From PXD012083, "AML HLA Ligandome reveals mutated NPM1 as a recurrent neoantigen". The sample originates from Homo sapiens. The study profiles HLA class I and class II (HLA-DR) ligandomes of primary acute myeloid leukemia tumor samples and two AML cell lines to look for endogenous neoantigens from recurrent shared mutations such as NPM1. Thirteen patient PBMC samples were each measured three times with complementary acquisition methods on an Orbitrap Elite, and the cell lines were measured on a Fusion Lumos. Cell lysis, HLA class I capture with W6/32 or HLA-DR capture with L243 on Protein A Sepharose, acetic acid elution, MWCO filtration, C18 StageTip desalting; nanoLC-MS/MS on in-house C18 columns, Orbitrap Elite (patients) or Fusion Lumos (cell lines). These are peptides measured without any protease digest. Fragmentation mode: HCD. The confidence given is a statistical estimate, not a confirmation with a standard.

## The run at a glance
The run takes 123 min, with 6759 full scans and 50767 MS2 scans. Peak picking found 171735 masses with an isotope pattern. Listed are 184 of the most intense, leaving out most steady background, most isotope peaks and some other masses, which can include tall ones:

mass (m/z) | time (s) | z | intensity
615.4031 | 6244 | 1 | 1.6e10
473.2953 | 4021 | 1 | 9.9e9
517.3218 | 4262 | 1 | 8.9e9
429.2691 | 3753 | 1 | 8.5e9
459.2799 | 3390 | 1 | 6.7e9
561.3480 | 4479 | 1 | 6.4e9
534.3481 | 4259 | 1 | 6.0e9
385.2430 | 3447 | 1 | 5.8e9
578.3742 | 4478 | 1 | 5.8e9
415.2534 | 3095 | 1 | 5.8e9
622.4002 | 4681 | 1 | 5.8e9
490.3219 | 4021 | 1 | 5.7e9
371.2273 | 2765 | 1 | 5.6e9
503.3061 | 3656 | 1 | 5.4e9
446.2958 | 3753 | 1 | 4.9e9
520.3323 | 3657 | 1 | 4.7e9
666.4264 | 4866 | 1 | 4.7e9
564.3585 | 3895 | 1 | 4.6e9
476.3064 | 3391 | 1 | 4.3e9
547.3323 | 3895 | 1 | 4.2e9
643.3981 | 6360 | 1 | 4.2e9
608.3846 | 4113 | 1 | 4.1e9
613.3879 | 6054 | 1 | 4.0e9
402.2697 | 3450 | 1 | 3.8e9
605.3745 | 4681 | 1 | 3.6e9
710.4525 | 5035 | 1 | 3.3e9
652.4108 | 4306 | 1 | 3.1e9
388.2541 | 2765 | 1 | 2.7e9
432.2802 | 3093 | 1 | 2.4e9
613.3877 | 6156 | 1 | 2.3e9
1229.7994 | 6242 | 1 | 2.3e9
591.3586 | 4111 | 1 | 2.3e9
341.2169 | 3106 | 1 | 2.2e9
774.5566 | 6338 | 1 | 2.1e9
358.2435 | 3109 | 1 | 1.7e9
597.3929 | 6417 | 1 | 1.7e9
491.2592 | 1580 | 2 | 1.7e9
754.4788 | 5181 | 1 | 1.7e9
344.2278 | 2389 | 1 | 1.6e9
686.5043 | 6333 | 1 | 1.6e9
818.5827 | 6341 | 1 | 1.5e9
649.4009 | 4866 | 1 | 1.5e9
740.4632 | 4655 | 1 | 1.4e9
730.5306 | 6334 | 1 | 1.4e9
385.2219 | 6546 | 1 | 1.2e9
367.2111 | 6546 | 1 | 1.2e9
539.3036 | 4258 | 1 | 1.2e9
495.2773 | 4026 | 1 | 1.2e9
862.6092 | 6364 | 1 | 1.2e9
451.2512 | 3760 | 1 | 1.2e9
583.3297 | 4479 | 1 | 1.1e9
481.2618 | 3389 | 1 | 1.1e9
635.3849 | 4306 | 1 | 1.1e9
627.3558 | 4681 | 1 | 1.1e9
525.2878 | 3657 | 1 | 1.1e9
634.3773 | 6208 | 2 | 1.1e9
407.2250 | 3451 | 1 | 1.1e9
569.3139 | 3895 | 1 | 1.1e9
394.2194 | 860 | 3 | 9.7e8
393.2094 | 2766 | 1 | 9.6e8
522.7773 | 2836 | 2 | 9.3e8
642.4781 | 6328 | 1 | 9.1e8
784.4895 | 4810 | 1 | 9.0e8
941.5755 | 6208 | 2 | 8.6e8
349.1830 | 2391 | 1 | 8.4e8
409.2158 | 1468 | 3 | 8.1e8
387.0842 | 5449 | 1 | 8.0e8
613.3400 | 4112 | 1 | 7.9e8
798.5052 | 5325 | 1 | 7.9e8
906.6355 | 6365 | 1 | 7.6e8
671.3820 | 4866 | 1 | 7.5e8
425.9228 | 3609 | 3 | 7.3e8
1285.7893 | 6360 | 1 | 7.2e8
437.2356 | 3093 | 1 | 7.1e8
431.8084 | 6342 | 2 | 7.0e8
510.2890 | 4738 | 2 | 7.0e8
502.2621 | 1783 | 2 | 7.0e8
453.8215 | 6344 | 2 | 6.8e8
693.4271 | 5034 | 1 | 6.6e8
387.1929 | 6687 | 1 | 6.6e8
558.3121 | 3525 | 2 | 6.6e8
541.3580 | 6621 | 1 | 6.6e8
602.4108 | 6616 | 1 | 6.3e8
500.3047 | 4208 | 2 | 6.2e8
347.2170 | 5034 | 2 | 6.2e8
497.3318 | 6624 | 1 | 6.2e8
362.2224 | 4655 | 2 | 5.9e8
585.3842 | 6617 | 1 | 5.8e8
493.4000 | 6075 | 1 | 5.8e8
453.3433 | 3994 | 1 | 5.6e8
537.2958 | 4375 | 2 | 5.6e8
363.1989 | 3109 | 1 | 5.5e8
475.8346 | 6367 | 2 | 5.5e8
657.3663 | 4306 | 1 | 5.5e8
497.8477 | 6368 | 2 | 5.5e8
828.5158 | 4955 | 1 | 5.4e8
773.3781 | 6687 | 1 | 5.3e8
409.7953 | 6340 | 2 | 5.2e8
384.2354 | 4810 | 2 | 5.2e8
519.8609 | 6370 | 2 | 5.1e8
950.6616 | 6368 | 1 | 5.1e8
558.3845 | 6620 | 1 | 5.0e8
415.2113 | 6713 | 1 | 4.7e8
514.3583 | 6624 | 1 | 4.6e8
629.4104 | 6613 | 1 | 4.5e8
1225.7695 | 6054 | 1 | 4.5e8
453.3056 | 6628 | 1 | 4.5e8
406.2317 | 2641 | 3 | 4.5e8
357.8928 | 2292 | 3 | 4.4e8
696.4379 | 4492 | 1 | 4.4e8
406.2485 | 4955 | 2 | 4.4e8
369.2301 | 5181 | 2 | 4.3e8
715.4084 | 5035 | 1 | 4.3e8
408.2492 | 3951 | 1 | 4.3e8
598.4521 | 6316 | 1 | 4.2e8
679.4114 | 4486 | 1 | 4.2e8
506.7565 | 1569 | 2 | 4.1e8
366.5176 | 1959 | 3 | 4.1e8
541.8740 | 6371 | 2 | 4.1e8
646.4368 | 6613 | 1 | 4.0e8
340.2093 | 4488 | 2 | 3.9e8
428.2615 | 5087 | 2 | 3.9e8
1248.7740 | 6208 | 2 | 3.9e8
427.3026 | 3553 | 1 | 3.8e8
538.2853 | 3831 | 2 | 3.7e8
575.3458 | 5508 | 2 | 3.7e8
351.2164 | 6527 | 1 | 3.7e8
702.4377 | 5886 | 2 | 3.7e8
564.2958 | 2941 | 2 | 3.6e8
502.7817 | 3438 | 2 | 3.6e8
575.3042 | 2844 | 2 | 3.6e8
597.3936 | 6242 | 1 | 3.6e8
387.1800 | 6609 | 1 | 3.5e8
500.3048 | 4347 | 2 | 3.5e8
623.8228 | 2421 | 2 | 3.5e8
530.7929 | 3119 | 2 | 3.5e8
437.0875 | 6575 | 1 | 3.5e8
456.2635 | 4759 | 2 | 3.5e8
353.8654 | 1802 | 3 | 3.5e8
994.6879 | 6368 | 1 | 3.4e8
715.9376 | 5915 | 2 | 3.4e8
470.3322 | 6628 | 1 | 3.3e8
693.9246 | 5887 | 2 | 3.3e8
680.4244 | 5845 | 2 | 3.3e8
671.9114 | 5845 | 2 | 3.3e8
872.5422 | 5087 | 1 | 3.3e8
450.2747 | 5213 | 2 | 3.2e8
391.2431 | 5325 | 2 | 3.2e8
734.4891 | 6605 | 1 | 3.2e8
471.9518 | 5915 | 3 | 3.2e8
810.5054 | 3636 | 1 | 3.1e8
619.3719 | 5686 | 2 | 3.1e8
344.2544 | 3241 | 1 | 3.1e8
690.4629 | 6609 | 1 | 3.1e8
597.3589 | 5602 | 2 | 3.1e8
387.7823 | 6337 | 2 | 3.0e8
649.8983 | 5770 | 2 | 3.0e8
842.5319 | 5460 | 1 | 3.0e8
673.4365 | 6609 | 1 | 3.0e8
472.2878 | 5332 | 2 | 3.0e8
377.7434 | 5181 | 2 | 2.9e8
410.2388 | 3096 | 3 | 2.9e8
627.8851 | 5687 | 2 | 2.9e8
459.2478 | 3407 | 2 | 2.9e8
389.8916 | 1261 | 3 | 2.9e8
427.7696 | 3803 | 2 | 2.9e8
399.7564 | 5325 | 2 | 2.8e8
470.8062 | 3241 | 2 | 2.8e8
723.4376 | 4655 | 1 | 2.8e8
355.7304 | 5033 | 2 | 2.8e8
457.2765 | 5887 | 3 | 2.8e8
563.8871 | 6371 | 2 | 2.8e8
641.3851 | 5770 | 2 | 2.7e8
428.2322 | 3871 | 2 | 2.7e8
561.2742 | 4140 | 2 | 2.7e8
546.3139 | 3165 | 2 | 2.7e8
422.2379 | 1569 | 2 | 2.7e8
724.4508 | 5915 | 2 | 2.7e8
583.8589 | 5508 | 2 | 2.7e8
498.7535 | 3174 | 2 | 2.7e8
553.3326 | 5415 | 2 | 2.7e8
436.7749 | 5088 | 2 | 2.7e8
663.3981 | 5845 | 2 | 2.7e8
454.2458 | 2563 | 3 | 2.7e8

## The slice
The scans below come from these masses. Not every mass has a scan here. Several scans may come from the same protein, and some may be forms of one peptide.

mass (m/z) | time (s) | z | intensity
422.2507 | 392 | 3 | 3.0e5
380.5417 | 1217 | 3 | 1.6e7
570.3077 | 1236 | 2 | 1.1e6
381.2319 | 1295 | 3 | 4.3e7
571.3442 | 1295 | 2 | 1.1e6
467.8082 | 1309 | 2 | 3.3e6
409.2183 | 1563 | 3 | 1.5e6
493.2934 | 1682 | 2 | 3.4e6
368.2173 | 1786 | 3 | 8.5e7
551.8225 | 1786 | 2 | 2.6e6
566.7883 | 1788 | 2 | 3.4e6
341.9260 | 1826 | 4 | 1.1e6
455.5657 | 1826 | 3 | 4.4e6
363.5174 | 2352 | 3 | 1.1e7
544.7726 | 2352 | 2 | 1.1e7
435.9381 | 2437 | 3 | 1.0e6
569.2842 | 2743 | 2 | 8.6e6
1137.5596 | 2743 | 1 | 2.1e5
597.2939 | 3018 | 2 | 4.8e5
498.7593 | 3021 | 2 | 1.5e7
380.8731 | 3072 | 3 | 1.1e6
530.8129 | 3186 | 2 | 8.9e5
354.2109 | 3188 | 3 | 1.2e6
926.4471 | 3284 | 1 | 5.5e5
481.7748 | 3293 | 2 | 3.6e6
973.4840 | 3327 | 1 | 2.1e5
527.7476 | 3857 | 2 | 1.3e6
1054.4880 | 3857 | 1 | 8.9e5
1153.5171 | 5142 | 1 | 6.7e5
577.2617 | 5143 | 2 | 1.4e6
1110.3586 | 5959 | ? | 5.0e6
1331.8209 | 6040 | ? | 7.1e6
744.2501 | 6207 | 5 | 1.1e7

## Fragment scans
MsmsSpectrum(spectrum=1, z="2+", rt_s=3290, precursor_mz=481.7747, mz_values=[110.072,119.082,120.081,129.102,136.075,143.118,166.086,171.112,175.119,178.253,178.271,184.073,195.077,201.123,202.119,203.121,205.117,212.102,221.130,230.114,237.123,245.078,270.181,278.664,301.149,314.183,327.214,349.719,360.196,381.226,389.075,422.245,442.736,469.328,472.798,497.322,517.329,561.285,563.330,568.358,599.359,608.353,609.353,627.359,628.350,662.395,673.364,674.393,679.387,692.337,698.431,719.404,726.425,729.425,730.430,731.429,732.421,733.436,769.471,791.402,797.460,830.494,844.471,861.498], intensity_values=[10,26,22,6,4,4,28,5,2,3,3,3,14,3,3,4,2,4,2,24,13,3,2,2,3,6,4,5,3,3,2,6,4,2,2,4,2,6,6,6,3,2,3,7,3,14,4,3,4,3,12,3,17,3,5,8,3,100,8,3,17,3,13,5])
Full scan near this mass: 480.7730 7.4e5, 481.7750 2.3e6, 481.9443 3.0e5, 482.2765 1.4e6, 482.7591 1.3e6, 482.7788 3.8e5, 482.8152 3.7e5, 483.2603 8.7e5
Shortlist:
1. TQAVRAVAF | 0.99
Peak labels: 733.436 [y7], 166.086 [y1], 230.114 [b2], 120.081 [imm F], 726.425 [b7], 797.460 [b8], 662.395 [y6], 844.471 [y8-NH3], 237.123 [y2], 698.431 [a7], 769.471 [a8], 627.359 [b6], 314.183 [b6 2+], 563.330 [y5], 861.498 [y8], 171.112 [int. AV], 212.102 [b2-H2O], 143.118 [int. AV-CO], 327.214 [int. AVR], 301.149 [b3], 609.353 [b6-H2O], 202.119 [a2], 599.359 [a6], 278.664 [b5 2+]

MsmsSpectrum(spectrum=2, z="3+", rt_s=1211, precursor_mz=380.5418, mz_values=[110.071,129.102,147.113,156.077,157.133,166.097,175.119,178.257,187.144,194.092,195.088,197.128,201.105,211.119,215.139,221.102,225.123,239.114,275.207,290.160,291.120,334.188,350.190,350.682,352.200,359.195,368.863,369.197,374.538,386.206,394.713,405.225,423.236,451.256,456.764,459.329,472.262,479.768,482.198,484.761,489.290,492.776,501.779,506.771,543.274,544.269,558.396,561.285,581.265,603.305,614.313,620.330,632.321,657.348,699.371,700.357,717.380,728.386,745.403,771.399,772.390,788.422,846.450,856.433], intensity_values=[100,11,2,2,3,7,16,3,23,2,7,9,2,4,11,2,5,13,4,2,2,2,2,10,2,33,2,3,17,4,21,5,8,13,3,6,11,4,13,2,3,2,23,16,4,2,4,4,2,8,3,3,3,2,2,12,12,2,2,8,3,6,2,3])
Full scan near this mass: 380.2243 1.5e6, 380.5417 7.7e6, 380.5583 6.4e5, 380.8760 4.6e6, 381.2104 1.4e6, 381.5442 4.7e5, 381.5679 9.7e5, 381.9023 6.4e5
Shortlist:
1. HTIAPMGTRR | 0.99
Peak labels: 110.071 [imm H], 359.195 [y6 2+], 187.144 [int. TI-CO], 501.779 [y9 2+], 394.713 [y7 2+], 374.538 [prec-H2O 3+], 175.119 [y1], 451.256 [y8 2+], 239.114 [b2], 717.380 [y6], 700.357 [y6-NH3], 215.139 [int. TI], 472.262 [y4-NH3], 350.682 [y6-NH3 2+], 197.128 [int. TI-H2O], 423.236 [b4], 603.305 [y5-NH3], 771.399 [y7-NH3], 788.422 [y7], 405.225 [b4-H2O], 211.119 [a2], 543.274 [int. PMGTR], 489.290 [y4], 620.330 [y5], 492.776 [y9-H2O 2+], 350.190 [y6-H2O 2+], 334.188 [b3-H2O], 352.200 [b3], 699.371 [y6-H2O], 221.102 [b2-H2O]

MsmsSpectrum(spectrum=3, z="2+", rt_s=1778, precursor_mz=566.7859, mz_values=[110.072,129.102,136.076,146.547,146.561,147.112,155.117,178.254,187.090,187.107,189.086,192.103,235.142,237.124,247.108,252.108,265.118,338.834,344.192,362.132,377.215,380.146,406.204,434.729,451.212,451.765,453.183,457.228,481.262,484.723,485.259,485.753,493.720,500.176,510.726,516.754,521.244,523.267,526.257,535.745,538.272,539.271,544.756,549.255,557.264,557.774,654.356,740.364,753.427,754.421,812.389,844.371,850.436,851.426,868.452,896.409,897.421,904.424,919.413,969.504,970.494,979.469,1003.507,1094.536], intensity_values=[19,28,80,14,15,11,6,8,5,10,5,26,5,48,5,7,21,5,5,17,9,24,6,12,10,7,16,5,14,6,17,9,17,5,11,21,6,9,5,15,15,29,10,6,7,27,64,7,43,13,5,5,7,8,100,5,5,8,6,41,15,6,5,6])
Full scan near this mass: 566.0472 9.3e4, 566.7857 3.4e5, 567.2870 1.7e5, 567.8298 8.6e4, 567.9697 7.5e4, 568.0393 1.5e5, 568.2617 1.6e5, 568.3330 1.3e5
Shortlist:
1. YTDVSTRYK | 0.99
Peak labels: 868.452 [y7], 136.076 [imm Y], 654.356 [y5], 237.124 [a2], 753.427 [y6], 969.504 [y8], 129.102 [y1-H2O], 557.774 [prec-H2O 2+], 380.146 [b3], 265.118 [b2], 362.132 [b3-H2O], 485.259 [y8 2+], 434.729 [y7 2+], 147.112 [y1], 187.107 [int. VS], 377.215 [y6 2+], 851.426 [y7-NH3], 850.436 [y7-H2O], 484.723 [b8-H2O 2+], 247.108 [b2-H2O], 189.086 [int. ST]

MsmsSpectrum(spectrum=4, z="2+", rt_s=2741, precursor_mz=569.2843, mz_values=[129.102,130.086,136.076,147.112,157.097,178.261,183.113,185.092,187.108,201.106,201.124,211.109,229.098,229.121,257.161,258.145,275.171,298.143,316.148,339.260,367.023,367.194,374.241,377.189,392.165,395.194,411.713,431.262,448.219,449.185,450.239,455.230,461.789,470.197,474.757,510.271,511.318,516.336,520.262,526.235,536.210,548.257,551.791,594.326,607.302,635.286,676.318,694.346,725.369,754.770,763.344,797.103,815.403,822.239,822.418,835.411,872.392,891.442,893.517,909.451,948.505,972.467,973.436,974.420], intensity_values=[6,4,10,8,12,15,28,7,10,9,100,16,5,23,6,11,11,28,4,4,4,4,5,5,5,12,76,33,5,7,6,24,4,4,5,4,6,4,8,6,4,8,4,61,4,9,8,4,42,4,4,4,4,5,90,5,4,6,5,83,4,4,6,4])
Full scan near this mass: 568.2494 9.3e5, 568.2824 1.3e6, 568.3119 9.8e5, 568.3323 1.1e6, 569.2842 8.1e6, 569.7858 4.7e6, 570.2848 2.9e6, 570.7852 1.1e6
Shortlist:
1. EVSPMYGVQK | 0.99
Peak labels: 201.124 [a2], 822.418 [y7], 909.451 [y8], 411.713 [y7 2+], 594.326 [y5], 725.369 [y6], 431.262 [y4], 298.143 [b3-H2O], 455.230 [y8 2+], 229.121 [b2], 211.109 [b2-H2O], 395.194 [b4-H2O], 157.097 [int. GV], 258.145 [y2-NH3], 275.171 [y2], 136.076 [imm Y], 187.108 [int. VS], 548.257 [int. PMYGV], 676.318 [int. PMYGVQ], 147.112 [y1], 185.092 [int. SP], 449.185 [int. PMYG], 526.235 [b5-H2O], 257.161 [y2-H2O], 891.442 [y8-H2O], 129.102 [y1-H2O], 973.436 [b9-H2O], 448.219 [int. YGVQ], 392.165 [int. PMY], 374.241 [y3], 316.148 [b3], 130.086 [y1-NH3]

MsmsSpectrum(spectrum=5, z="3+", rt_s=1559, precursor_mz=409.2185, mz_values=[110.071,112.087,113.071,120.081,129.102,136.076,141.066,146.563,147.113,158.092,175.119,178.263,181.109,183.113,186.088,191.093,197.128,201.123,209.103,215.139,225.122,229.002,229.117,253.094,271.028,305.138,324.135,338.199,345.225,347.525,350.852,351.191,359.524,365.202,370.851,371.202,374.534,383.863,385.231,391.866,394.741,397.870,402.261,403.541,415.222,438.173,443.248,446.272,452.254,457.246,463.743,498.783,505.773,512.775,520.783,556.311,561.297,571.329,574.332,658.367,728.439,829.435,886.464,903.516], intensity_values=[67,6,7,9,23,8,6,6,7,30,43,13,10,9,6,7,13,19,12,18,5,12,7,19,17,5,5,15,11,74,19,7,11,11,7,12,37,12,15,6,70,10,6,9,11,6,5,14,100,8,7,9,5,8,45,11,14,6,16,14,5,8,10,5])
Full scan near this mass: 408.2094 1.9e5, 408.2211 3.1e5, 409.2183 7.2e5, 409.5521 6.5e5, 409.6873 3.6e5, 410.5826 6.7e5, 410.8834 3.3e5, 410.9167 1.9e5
Shortlist:
1. NAHDLSSVARR | 0.99
Peak labels: 452.254 [y8 2+], 347.525 [y9 3+], 394.741 [y7 2+], 110.071 [imm H], 520.783 [y9 2+], 175.119 [y1], 158.092 [a2], 253.094 [int. HD], 201.123 [int. LS], 338.199 [y6 2+], 385.231 [y3-NH3], 658.367 [y6-NH3], 209.103 [int. AH], 371.202 [y10 3+], 556.311 [y10 2+], 181.109 [int. AH-CO], 886.464 [y8-NH3], 183.113 [int. LS-H2O], 403.541 [prec-NH3 3+], 229.117 [int. DL], 402.261 [y3], 186.088 [b2], 112.087 [imm R-NH3], 571.329 [y5-NH3], 438.173 [b4], 305.138 [b3-H2O], 443.248 [y8-H2O 2+]

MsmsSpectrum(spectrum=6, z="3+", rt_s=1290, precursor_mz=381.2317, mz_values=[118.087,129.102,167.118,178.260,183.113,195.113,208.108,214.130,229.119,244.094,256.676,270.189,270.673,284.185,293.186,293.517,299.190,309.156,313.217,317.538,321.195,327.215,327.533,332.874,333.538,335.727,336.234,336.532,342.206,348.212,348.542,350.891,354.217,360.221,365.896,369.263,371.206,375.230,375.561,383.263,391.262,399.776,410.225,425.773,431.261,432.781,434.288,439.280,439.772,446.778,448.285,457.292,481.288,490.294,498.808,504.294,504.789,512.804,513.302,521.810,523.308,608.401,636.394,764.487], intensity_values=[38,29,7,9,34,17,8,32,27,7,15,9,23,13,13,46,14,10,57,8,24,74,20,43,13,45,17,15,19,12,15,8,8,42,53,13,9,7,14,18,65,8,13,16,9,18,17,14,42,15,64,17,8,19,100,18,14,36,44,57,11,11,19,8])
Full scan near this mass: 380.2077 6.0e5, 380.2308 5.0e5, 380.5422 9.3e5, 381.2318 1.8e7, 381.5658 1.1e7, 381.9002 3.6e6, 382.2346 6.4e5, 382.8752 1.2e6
Shortlist:
1. RNRIIKNEV | 0.99
Peak labels: 327.215 [b5 2+], 391.262 [b6 2+], 448.285 [b7 2+], 513.302 [b8 2+ 13C], 439.772 [b7-NH3 2+], 118.087 [y1], 512.804 [b8 2+], 214.130 [b3 2+], 229.119 [y2-H2O], 270.673 [b4 2+], 636.394 [b5-NH3], 504.294 [b8-NH3 2+], 439.280 [b7-H2O 2+], 375.561 [prec-NH3 3+], 410.225 [b3-NH3], 523.308 [b4-NH3], 764.487 [b6-NH3], 375.230 [prec-H2O 3+]

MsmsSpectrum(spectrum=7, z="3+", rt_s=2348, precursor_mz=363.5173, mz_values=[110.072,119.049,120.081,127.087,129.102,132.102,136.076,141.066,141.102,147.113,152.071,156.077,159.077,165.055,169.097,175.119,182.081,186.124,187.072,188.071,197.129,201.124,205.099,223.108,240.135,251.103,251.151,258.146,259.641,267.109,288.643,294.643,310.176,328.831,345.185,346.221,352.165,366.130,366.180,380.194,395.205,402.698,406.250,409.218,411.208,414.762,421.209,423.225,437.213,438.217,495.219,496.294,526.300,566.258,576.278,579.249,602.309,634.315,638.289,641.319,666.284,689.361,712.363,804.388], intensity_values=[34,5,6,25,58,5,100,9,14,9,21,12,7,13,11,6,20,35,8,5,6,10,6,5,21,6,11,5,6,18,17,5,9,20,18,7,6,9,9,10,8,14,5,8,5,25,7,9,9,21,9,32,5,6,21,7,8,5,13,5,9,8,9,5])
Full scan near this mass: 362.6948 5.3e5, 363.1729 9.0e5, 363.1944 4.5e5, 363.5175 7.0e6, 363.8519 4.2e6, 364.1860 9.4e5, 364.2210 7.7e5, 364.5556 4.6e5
Shortlist:
1. NVADLHEKY | 0.99
Peak labels: 136.076 [imm Y], 186.124 [a2], 110.072 [imm H], 438.217 [y7 2+], 576.278 [y4], 182.081 [y1], 345.185 [y5 2+], 288.643 [y4 2+], 402.698 [y6 2+], 380.194 [int. LHE], 495.219 [int. DLHE], 310.176 [y2], 437.213 [int. ADLH], 366.180 [int. DLH], 395.205 [int. HEK], 689.361 [y5], 421.209 [y3-H2O], 804.388 [y6]

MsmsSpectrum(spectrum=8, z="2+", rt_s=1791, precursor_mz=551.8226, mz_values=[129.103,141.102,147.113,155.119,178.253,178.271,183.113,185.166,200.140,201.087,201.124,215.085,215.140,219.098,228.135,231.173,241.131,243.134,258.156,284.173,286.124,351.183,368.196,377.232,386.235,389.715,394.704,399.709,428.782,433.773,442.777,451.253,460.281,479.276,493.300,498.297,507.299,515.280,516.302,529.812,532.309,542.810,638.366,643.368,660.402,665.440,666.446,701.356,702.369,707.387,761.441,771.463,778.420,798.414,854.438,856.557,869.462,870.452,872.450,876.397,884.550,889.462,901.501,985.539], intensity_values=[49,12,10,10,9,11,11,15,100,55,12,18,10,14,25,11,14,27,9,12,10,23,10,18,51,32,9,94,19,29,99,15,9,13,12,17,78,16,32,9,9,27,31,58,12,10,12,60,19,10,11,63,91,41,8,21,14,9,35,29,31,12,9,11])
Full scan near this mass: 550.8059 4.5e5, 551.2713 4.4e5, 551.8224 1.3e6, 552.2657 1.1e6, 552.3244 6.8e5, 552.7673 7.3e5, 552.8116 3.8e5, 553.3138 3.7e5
Shortlist:
1. TRWAKKIEA | 0.98
Peak labels: 442.777 [b7 2+], 507.299 [b8 2+], 771.463 [b6], 643.368 [b5], 201.087 [y2-H2O], 386.235 [b6 2+], 884.550 [b7], 433.773 [b7-H2O 2+], 856.557 [a7], 377.232 [b6-H2O 2+], 498.297 [b8-H2O 2+], 219.098 [y2], 241.131 [b2-NH3], 460.281 [y4], 258.156 [b2]

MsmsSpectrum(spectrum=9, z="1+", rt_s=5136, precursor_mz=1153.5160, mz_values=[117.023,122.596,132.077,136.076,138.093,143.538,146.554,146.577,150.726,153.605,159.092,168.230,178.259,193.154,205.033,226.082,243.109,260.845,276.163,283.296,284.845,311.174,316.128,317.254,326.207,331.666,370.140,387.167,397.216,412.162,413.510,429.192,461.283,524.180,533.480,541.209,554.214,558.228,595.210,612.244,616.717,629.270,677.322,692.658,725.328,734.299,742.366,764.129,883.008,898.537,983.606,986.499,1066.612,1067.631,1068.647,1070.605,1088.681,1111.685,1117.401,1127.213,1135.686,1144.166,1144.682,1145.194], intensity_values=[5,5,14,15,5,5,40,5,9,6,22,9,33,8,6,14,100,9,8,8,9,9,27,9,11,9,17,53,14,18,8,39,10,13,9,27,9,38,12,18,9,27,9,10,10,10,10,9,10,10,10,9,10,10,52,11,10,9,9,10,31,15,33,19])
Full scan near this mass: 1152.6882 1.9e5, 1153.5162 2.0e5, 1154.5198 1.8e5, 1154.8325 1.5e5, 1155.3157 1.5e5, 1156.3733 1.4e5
Shortlist:
1. NQWEALTEY | 0.99
Peak labels: 243.109 [b2], 387.167 [int. WEA], 429.192 [b3], 558.228 [b4], 541.209 [b4-NH3], 629.270 [b5], 159.092 [imm W], 612.244 [b5-NH3], 136.076 [imm Y], 742.366 [b6], 725.328 [y6]

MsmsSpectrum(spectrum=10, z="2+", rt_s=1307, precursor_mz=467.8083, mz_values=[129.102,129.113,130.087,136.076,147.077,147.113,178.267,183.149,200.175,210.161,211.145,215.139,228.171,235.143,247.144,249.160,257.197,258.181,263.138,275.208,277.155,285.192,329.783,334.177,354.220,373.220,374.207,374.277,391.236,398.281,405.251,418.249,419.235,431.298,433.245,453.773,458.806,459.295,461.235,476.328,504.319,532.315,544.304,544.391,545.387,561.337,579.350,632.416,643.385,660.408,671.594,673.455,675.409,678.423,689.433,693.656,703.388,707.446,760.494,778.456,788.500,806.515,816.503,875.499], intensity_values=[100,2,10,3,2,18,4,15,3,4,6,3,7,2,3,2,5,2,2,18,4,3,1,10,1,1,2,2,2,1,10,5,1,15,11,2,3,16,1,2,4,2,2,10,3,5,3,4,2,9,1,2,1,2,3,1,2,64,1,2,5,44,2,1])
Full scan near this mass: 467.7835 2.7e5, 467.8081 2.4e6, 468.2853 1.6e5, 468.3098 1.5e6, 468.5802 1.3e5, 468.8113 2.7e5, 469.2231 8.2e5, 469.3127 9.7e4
Shortlist:
1. KVYLGVKK | 0.99
Peak labels: 129.102 [y1-H2O], 707.446 [y6], 806.515 [y7], 147.113 [y1], 275.208 [y2], 459.295 [prec-NH3 2+], 431.298 [y4], 433.245 [int. VYLG], 130.087 [y1-NH3], 334.177 [int. YLG], 660.408 [b6], 228.171 [b2], 211.145 [b2-NH3], 257.197 [y2-H2O], 788.500 [b7], 561.337 [b5], 504.319 [b4], 632.416 [a6], 277.155 [int. YL], 210.161 [b2-H2O], 458.806 [prec-H2O 2+], 136.076 [imm Y], 200.175 [a2], 285.192 [int. GVK], 391.236 [b3], 235.143 [int. VY-CO], 374.277 [y3], 263.138 [int. VY], 374.207 [b3-NH3], 258.181 [y2-NH3], 249.160 [int. YL-CO], 643.385 [b6-NH3], 373.220 [b3-H2O]

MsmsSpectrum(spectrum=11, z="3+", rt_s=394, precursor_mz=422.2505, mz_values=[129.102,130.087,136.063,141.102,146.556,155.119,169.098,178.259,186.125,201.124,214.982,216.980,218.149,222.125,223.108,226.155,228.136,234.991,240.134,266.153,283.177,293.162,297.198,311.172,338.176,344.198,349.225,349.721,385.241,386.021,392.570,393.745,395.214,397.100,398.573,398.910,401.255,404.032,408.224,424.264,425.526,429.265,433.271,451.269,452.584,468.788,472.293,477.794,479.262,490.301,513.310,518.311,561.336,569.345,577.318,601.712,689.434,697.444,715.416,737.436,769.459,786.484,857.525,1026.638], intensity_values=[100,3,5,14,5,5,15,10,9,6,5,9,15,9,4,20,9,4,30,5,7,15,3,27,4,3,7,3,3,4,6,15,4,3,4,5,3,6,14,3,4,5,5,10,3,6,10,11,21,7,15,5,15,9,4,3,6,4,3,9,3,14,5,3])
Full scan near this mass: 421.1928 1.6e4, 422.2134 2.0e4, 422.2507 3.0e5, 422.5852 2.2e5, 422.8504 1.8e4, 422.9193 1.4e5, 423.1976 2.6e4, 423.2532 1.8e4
Shortlist:
1. (-17.03)-QKAPAPKASGKKA | 0.98
Peak labels: 240.134 [b2], 311.172 [b3], 479.262 [b5], 226.155 [int. PK], 513.310 [y11 2+], 393.745 [y8 2+], 293.162 [b3-H2O], 561.336 [y6], 218.149 [y2], 169.098 [int. AP], 141.102 [int. AP-CO], 786.484 [y8], 408.224 [b4], 477.794 [y10 2+], 472.293 [y5-H2O], 451.269 [a5], 569.345 [int. PKASGK], 222.125 [b2-H2O], 186.125 [int. GK], 283.177 [a3], 490.301 [y5], 468.788 [y10-H2O 2+], 689.434 [y7], 201.124 [y2-NH3], 857.525 [y9], 429.265 [y9 2+], 223.108 [b2-NH3], 769.459 [y8-NH3], 344.198 [b7-NH3 2+], 385.241 [y12 3+]

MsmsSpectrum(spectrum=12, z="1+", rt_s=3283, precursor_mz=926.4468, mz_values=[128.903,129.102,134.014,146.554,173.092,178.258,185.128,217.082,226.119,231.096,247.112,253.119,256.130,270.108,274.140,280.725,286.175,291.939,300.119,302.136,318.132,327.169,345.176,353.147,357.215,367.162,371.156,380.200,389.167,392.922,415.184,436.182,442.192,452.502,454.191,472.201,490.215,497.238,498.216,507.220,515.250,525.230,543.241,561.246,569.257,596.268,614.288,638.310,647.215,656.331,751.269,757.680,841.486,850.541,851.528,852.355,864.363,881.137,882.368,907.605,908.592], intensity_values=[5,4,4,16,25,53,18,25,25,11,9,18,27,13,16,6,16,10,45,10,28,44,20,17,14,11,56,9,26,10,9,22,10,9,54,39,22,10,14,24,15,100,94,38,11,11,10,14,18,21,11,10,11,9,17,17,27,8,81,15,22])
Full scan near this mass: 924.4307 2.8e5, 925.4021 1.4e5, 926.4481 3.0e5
Shortlist:
1. SETATAIAY | 0.99
Peak labels: 543.241 [b6-H2O], 371.156 [b4-H2O], 472.201 [b5-H2O], 318.132 [b3], 256.130 [int. TAT-H2O], 389.167 [b4], 217.082 [b2], 490.215 [b5], 656.331 [b7-H2O], 345.176 [int. TATA], 253.119 [y2], 286.175 [int. TAI], 274.140 [int. TAT], 357.215 [int. ATAI], 302.136 [int. ETA]

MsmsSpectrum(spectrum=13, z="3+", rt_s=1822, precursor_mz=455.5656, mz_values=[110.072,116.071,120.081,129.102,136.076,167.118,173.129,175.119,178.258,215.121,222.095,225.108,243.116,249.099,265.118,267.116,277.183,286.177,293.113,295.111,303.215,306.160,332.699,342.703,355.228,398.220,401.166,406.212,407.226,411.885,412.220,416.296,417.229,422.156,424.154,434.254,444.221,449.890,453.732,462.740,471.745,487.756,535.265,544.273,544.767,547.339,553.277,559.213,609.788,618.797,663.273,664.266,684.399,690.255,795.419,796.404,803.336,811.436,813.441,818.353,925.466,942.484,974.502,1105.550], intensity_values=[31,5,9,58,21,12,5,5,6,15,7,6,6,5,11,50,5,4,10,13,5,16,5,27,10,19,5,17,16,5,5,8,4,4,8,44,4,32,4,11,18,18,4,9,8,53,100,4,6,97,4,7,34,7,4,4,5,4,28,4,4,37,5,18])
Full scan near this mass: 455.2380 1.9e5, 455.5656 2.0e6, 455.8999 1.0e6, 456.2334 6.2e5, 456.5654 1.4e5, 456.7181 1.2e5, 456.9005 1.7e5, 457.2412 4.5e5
Shortlist:
1. KMYEEHLKRM | 0.99
Peak labels: 553.277 [y8 2+], 618.797 [y9 2+], 547.339 [y4], 267.116 [int. MY-CO], 434.254 [y3], 942.484 [y7], 684.399 [y5], 449.890 [prec-NH3 3+], 110.072 [imm H], 813.441 [y6], 342.703 [y5 2+], 136.076 [imm Y], 398.220 [y6-H2O 2+], 471.745 [y7 2+], 1105.550 [y8], 306.160 [y2], 407.226 [y6 2+], 295.111 [int. MY], 265.118 [int. YE-CO], 462.740 [y7-H2O 2+], 293.113 [int. YE], 544.273 [y8-H2O 2+], 424.154 [int. MYE], 544.767 [y8-NH3 2+], 664.266 [b5-NH3], 609.788 [y9-H2O 2+], 243.116 [b2-NH3], 401.166 [b6-NH3 2+], 818.353 [b6], 925.466 [y7-NH3], 422.156 [int. YEE], 559.213 [int. YEEH], 417.229 [y3-NH3]

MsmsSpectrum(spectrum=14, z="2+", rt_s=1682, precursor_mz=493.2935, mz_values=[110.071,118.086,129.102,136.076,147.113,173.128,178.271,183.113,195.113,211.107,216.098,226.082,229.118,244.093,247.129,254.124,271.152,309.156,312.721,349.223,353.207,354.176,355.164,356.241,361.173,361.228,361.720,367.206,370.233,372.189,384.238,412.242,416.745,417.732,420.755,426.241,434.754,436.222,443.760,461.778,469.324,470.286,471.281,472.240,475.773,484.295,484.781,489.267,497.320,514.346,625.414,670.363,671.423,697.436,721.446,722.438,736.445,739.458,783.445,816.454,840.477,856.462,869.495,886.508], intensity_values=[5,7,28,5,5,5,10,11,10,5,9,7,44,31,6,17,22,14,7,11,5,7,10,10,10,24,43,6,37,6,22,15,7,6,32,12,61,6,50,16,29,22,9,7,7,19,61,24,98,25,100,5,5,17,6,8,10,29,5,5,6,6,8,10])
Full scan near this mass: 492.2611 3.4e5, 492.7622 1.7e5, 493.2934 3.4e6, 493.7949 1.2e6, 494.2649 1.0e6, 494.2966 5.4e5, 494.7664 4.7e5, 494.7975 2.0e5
Against scan 6, the neutral mass is about 156.10 Da lighter. The peaks in common include scan 6's y1. Moved by the same mass, divided by the ion's charge: scan 6's b7 2+ to 370.233 (b6 2+ here), b8 2+ to 434.754 (b7 2+ here).
Shortlist:
1. NRIIKNEV | 0.99
Peak labels: 625.414 [b5], 497.320 [b4], 434.754 [b7 2+], 484.781 [prec-NH3 2+], 229.118 [y2-H2O], 361.720 [b6-NH3 2+], 370.233 [b6 2+], 244.093 [int. NE], 739.458 [b6], 469.324 [a4], 361.228 [b6-H2O 2+], 489.267 [y4], 271.152 [b2], 384.238 [b3], 254.124 [b2-NH3], 426.241 [b7-NH3 2+], 361.173 [y3], 356.241 [a3], 216.098 [int. NE-CO], 722.438 [b6-NH3], 226.082 [int. NE-H2O], 354.176 [int. KNE-H2O], 118.086 [y1], 472.240 [y4-NH3], 367.206 [b3-NH3], 372.189 [int. KNE], 247.129 [y2], 721.446 [b6-H2O]

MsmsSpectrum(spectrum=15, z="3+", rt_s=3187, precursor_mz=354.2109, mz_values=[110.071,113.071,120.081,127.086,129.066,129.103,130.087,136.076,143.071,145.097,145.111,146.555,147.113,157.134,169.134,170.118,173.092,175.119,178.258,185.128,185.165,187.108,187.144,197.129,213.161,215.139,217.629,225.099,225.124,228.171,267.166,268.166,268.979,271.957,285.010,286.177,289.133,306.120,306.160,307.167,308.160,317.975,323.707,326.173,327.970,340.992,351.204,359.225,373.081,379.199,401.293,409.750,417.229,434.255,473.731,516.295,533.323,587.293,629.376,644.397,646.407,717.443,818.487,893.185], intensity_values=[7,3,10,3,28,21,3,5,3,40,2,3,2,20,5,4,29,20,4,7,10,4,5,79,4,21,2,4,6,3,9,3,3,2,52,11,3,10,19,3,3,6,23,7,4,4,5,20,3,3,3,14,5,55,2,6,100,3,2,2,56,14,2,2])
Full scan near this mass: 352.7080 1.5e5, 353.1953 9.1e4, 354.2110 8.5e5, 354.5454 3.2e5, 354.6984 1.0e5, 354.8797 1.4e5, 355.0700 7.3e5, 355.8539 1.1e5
Shortlist:
1. EITAIVKMR | 0.99
Peak labels: 533.323 [y4], 646.407 [y5], 434.255 [y3], 145.097 [int. TA-CO], 173.092 [int. TA], 323.707 [y5 2+], 215.139 [a2], 359.225 [y6 2+], 175.119 [y1], 157.134 [int. AI-CO], 306.160 [y2], 409.750 [y7 2+], 717.443 [y6], 286.177 [int. ITA], 185.165 [int. IV-CO], 267.166 [y4 2+], 185.128 [int. AI], 326.173 [b3-H2O], 516.295 [y4-NH3], 225.124 [b2-H2O], 417.229 [y3-NH3], 213.161 [int. IV], 289.133 [y2-NH3], 228.171 [int. VK], 268.166 [int. ITA-H2O], 217.629 [y3 2+], 818.487 [y7], 629.376 [y5-NH3]

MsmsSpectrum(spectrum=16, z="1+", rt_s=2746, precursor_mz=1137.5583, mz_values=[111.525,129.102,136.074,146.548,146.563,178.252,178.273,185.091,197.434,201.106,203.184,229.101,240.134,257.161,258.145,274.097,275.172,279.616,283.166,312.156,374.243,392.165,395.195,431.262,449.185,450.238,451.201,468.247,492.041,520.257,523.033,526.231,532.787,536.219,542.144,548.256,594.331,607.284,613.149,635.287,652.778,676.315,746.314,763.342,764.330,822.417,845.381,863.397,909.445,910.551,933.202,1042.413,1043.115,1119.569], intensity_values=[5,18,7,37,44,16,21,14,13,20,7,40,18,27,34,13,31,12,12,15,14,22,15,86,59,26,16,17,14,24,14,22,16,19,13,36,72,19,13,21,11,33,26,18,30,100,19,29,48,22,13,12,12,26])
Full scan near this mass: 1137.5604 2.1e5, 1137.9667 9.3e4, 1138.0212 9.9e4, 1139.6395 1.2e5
Same neutral mass as scan 4, in a different charge state and at about the same time. The peaks in common include scan 4's y2, y3, y4, y5, y7 and y8.
Shortlist:
1. EVSPMYGVQK | 0.99
Peak labels: 822.417 [y7], 431.262 [y4], 594.331 [y5], 449.185 [int. PMYG], 909.445 [y8], 548.256 [int. PMYGV], 676.315 [int. PMYGVQ], 275.172 [y2], 764.330 [b7], 863.397 [b8], 257.161 [y2-H2O], 746.314 [b7-H2O], 526.231 [b5-H2O], 392.165 [int. PMY], 845.381 [b8-H2O], 129.102 [y1-H2O], 451.201 [int. MYGV], 374.243 [y3], 136.074 [imm Y]

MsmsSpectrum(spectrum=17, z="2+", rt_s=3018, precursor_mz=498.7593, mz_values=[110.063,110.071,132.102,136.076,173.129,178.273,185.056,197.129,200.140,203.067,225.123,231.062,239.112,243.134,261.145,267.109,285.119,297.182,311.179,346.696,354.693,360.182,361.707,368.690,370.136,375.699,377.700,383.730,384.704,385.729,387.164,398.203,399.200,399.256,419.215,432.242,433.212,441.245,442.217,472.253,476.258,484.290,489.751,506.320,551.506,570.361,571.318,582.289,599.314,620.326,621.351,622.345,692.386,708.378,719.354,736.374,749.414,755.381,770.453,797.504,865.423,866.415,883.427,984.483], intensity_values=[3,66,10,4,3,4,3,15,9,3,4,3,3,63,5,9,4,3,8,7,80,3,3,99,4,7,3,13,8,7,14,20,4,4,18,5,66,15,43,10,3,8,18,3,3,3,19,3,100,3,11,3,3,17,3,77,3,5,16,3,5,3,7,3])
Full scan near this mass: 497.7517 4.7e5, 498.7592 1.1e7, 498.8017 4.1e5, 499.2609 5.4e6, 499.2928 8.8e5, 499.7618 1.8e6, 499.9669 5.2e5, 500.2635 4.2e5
Shortlist:
1. DDRIVHEL | 0.90
Peak labels: 599.314 [b5], 368.690 [b6 2+], 736.374 [b6], 110.071 [imm H], 433.212 [b7 2+], 243.134 [y2-H2O], 398.203 [y3], 571.318 [a5], 489.751 [prec-H2O 2+], 708.378 [a6], 441.245 [y7 2+], 387.164 [b3], 383.730 [y6 2+], 132.102 [y1], 267.109 [int. HE], 484.290 [int. DRIV], 432.242 [y7-H2O 2+], 261.145 [y2], 865.423 [b7], 370.136 [b3-NH3], 506.320 [int. RIVH], 719.354 [b6-NH3], 231.062 [b2], 582.289 [b5-NH3], 203.067 [a2], 239.112 [int. HE-CO]

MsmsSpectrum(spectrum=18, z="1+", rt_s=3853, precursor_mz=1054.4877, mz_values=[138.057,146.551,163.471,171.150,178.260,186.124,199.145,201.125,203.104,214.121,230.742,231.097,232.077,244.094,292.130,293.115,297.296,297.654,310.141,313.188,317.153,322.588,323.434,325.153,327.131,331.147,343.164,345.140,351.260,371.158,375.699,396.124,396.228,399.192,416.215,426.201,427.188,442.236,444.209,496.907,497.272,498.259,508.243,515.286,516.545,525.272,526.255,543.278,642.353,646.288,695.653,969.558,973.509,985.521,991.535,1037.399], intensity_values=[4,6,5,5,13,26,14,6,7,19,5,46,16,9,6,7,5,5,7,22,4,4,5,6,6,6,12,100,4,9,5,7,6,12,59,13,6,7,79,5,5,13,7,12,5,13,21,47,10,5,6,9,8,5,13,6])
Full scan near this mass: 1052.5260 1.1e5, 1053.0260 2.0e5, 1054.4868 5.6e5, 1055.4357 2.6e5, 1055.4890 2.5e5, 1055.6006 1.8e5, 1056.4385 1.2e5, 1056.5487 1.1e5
Shortlist:
1. TENVVVCQY | 0.99
Peak labels: 345.140 [b3], 444.209 [b4], 416.215 [a4], 543.278 [b5], 231.097 [b2], 186.124 [int. NV-CO], 313.188 [int. NVV], 526.255 [b5-NH3], 214.121 [int. NV], 232.077 [int. CQ], 199.145 [int. VV], 525.272 [b5-H2O], 426.201 [b4-H2O], 515.286 [a5], 343.164 [int. ENV], 244.094 [int. EN], 310.141 [y2], 203.104 [a2], 325.153 [int. ENV-H2O], 292.130 [y2-H2O], 171.150 [int. VV-CO]

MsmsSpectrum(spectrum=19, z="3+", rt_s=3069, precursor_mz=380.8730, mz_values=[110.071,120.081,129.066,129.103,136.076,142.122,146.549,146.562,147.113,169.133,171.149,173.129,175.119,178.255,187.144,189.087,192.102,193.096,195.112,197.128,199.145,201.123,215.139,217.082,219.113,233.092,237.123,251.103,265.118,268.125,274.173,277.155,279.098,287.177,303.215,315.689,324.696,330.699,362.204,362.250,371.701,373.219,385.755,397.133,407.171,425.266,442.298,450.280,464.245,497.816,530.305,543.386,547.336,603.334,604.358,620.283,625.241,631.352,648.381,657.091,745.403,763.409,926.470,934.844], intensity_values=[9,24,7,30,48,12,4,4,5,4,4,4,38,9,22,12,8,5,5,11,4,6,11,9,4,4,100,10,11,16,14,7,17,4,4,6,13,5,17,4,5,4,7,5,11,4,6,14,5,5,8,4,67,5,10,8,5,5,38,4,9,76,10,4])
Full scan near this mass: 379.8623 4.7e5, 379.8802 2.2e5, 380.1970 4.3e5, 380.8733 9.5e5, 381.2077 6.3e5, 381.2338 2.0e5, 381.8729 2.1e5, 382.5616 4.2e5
Shortlist:
1. ITYDTPFKR | 0.99
Peak labels: 237.123 [int. TY-CO], 763.409 [y6], 547.336 [y4], 136.076 [imm Y], 175.119 [y1], 648.381 [y5], 120.081 [imm F], 187.144 [a2], 279.098 [int. YD], 450.280 [y3], 274.173 [y4 2+], 324.696 [y5 2+], 189.087 [int. DT-CO], 197.128 [b2-H2O], 215.139 [b2], 265.118 [int. TY], 926.470 [y7], 251.103 [int. YD-CO], 745.403 [y6-H2O], 217.082 [int. DT], 530.305 [y4-NH3], 315.689 [y5-H2O 2+], 631.352 [y5-NH3], 303.215 [y2]

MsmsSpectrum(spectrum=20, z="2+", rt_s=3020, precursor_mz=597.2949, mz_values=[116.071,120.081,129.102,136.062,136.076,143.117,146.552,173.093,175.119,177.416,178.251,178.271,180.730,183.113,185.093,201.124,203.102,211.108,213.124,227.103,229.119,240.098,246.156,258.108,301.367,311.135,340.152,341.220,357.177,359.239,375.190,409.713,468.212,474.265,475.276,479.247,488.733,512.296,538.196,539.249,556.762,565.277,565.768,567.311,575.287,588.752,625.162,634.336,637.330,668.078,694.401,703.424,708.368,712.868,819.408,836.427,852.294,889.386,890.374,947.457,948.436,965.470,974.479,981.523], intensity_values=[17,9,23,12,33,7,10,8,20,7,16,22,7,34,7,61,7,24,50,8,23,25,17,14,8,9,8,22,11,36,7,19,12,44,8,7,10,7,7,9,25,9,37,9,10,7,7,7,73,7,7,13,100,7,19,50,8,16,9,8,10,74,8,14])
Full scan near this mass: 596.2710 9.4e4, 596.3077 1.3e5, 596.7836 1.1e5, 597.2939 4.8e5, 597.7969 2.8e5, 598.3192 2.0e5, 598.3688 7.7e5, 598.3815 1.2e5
Shortlist:
1. EVEQAYDLAR | 0.99
Peak labels: 708.368 [y6], 965.470 [y8], 637.330 [y5], 201.124 [a2], 836.427 [y7], 474.265 [y4], 359.239 [y3], 136.076 [imm Y], 240.098 [int. EQ-H2O], 211.108 [b2-H2O], 229.119 [b2], 175.119 [y1], 819.408 [y7-NH3], 409.713 [y7-H2O 2+], 246.156 [y2], 258.108 [int. EQ], 468.212 [b4-H2O], 357.177 [int. VEQ], 948.436 [b8], 539.249 [b5-H2O], 340.152 [b3-H2O], 947.457 [y8-H2O]

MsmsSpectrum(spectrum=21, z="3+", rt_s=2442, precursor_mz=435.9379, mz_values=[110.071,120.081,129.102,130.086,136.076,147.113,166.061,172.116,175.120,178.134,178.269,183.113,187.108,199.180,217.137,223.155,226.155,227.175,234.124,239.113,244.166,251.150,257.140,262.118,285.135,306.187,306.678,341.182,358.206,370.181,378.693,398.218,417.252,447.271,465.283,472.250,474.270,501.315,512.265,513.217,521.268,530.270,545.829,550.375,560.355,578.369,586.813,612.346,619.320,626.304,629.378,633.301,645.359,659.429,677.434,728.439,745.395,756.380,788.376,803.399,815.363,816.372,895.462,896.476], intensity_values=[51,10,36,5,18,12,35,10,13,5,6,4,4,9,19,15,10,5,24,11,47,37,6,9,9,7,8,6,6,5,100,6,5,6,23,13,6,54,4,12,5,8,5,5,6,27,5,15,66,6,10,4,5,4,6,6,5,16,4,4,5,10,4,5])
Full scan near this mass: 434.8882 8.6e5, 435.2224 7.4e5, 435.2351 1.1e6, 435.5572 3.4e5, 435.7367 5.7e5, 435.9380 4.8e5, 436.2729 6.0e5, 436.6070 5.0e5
Shortlist:
1. HTILLVQPTKR | 0.99
Peak labels: 501.315 [y4], 110.071 [imm H], 578.369 [b5], 465.283 [b4], 612.346 [y5-NH3], 175.120 [y1], 239.113 [b2], 629.378 [y5], 306.678 [y5-NH3 2+], 306.187 [y5-H2O 2+], 447.271 [b4-H2O], 728.439 [y6], 677.434 [b6], 560.355 [b5-H2O], 550.375 [a5], 659.429 [b6-H2O]

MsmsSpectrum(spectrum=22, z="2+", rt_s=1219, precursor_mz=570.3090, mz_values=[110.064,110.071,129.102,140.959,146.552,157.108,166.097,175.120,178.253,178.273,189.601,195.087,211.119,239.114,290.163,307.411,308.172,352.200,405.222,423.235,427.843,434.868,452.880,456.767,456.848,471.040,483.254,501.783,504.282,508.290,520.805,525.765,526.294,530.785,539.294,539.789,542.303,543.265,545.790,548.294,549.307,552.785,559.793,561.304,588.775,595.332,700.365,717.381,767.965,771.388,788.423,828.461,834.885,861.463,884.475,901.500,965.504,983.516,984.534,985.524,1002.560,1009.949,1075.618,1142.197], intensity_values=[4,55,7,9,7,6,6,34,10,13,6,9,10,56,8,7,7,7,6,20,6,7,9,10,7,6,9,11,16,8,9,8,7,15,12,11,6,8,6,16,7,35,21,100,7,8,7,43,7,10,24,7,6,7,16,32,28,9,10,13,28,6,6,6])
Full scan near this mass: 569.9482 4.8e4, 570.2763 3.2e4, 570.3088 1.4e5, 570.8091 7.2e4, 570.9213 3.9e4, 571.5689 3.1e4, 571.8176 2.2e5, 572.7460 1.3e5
Same neutral mass as scan 2, at another charge and at about the same time. Shared peaks include scan 2's b2, b3, b4, y1, y6, y7 and y9 2+.
Shortlist:
1. HTIAPMGTRR | 0.99
Peak labels: 561.304 [prec-H2O 2+], 239.114 [b2], 110.071 [imm H], 717.381 [y6], 175.120 [y1], 901.500 [y8], 1002.560 [y9], 965.504 [b9], 788.423 [y7], 423.235 [b4], 884.475 [y8-NH3], 985.524 [y9-NH3], 501.783 [y9 2+], 771.388 [y7-NH3], 211.119 [a2], 984.534 [y9-H2O], 483.254 [b9 2+], 700.365 [y6-NH3], 352.200 [b3], 157.108 [y1-H2O], 405.222 [b4-H2O]

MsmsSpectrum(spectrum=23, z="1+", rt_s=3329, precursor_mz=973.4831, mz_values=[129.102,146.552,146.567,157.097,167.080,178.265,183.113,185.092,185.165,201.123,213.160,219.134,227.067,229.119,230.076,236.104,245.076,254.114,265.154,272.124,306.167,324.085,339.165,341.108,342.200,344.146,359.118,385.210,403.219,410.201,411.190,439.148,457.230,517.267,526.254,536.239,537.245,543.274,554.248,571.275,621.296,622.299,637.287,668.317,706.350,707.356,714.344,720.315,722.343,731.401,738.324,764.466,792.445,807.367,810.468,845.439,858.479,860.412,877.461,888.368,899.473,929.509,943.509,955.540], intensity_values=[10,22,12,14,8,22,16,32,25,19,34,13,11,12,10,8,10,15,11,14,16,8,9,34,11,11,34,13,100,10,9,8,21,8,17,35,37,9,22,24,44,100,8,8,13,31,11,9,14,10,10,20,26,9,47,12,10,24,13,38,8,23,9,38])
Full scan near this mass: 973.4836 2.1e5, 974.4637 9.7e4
Shortlist:
1. LVEDNPSSL | 0.98
Peak labels: 403.219 [y4], 359.118 [int. EDN], 213.160 [b2], 341.108 [int. EDN-H2O], 185.165 [a2], 571.275 [b5], 860.412 [y8], 554.248 [b5-NH3], 457.230 [b4], 201.123 [y2-H2O], 306.167 [y3], 254.114 [int. PSS-H2O], 272.124 [int. PSS], 385.210 [y4-H2O], 219.134 [y2], 344.146 [int. VED], 342.200 [b3], 738.324 [b7-NH3], 543.274 [a5], 668.317 [b6], 517.267 [y5]

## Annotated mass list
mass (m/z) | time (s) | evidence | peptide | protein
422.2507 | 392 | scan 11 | (-17.03)-QKAPAPKASGKKA | RPL14
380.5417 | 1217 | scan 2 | HTIAPMGTRR | KLHL20
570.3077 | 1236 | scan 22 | HTIAPMGTRR | KLHL20
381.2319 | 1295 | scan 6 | RNRIIKNEV | RPL14
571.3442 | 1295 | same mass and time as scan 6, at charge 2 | RNRIIKNEV | RPL14
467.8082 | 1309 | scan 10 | KVYLGVKK | ARAP1
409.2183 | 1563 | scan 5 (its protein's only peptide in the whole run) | NAHDLSSVARR | DHX40 (rests on one peptide)
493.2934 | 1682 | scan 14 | NRIIKNEV | RPL14
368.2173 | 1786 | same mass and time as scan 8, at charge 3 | TRWAKKIEA | RPL14
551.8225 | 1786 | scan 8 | TRWAKKIEA | RPL14
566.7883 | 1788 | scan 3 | YTDVSTRYK | TMX2
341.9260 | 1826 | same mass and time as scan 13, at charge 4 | KMYEEHLKRM | ERH
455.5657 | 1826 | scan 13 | KMYEEHLKRM | ERH
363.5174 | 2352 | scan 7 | NVADLHEKY | PSMB5
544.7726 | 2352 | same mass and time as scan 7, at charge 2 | NVADLHEKY | PSMB5
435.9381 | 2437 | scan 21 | HTILLVQPTKR | ERH
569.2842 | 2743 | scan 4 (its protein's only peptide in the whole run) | EVSPMYGVQK | GHITM (rests on one peptide)
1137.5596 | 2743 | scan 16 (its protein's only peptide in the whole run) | EVSPMYGVQK | GHITM (rests on one peptide)
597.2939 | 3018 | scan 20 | EVEQAYDLAR | PSMB5
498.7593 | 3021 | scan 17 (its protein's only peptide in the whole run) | DDRIVHEL | MIX23 (rests on one peptide)
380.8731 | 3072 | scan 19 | ITYDTPFKR | LGALS8
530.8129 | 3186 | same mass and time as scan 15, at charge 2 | EITAIVKMR | ARAP1
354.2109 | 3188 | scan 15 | EITAIVKMR | ARAP1
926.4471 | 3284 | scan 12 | SETATAIAY | TRRAP
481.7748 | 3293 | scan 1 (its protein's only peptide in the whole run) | TQAVRAVAF | WDR47 (rests on one peptide)
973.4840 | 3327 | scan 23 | LVEDNPSSL | TRRAP
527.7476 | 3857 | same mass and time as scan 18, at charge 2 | TENVVVCQY | GTF2A1
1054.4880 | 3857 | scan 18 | TENVVVCQY | GTF2A1
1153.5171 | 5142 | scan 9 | NQWEALTEY | TRRAP
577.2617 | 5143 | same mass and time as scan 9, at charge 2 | NQWEALTEY | TRRAP
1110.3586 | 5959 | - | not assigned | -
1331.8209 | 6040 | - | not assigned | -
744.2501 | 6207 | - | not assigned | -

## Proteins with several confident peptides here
- Scans 6, 8, 11 and 14: 4 peptides of Large ribosomal subunit protein eL14 (RPL14, P50914). These scans cover residues 89-97, 119-127 and 203-215 of its 215 residues.
- Scans 7 and 20: 2 peptides of Proteasome subunit beta type-5 (PSMB5, P28074). These scans cover residues 207-216 and 250-258 of its 263 residues.
- Scans 9, 12 and 23: 3 peptides of Transformation/transcription domain-associated protein (TRRAP, Q9Y4A5). These scans cover residues 2772-2780, 2832-2840 and 3583-3591 of its 3859 residues.
- Scans 10 and 15: 2 peptides of Arf-GAP with Rho-GAP domain, ANK repeat and PH domain-containing protein 1 (ARAP1, Q96P48). These scans cover residues 1152-1160 and 1343-1350 of its 1450 residues.
- Scans 13 and 21: 2 peptides of Enhancer of rudimentary homolog (ERH, P84090). These scans cover residues 3-13 and 34-43 of its 104 residues.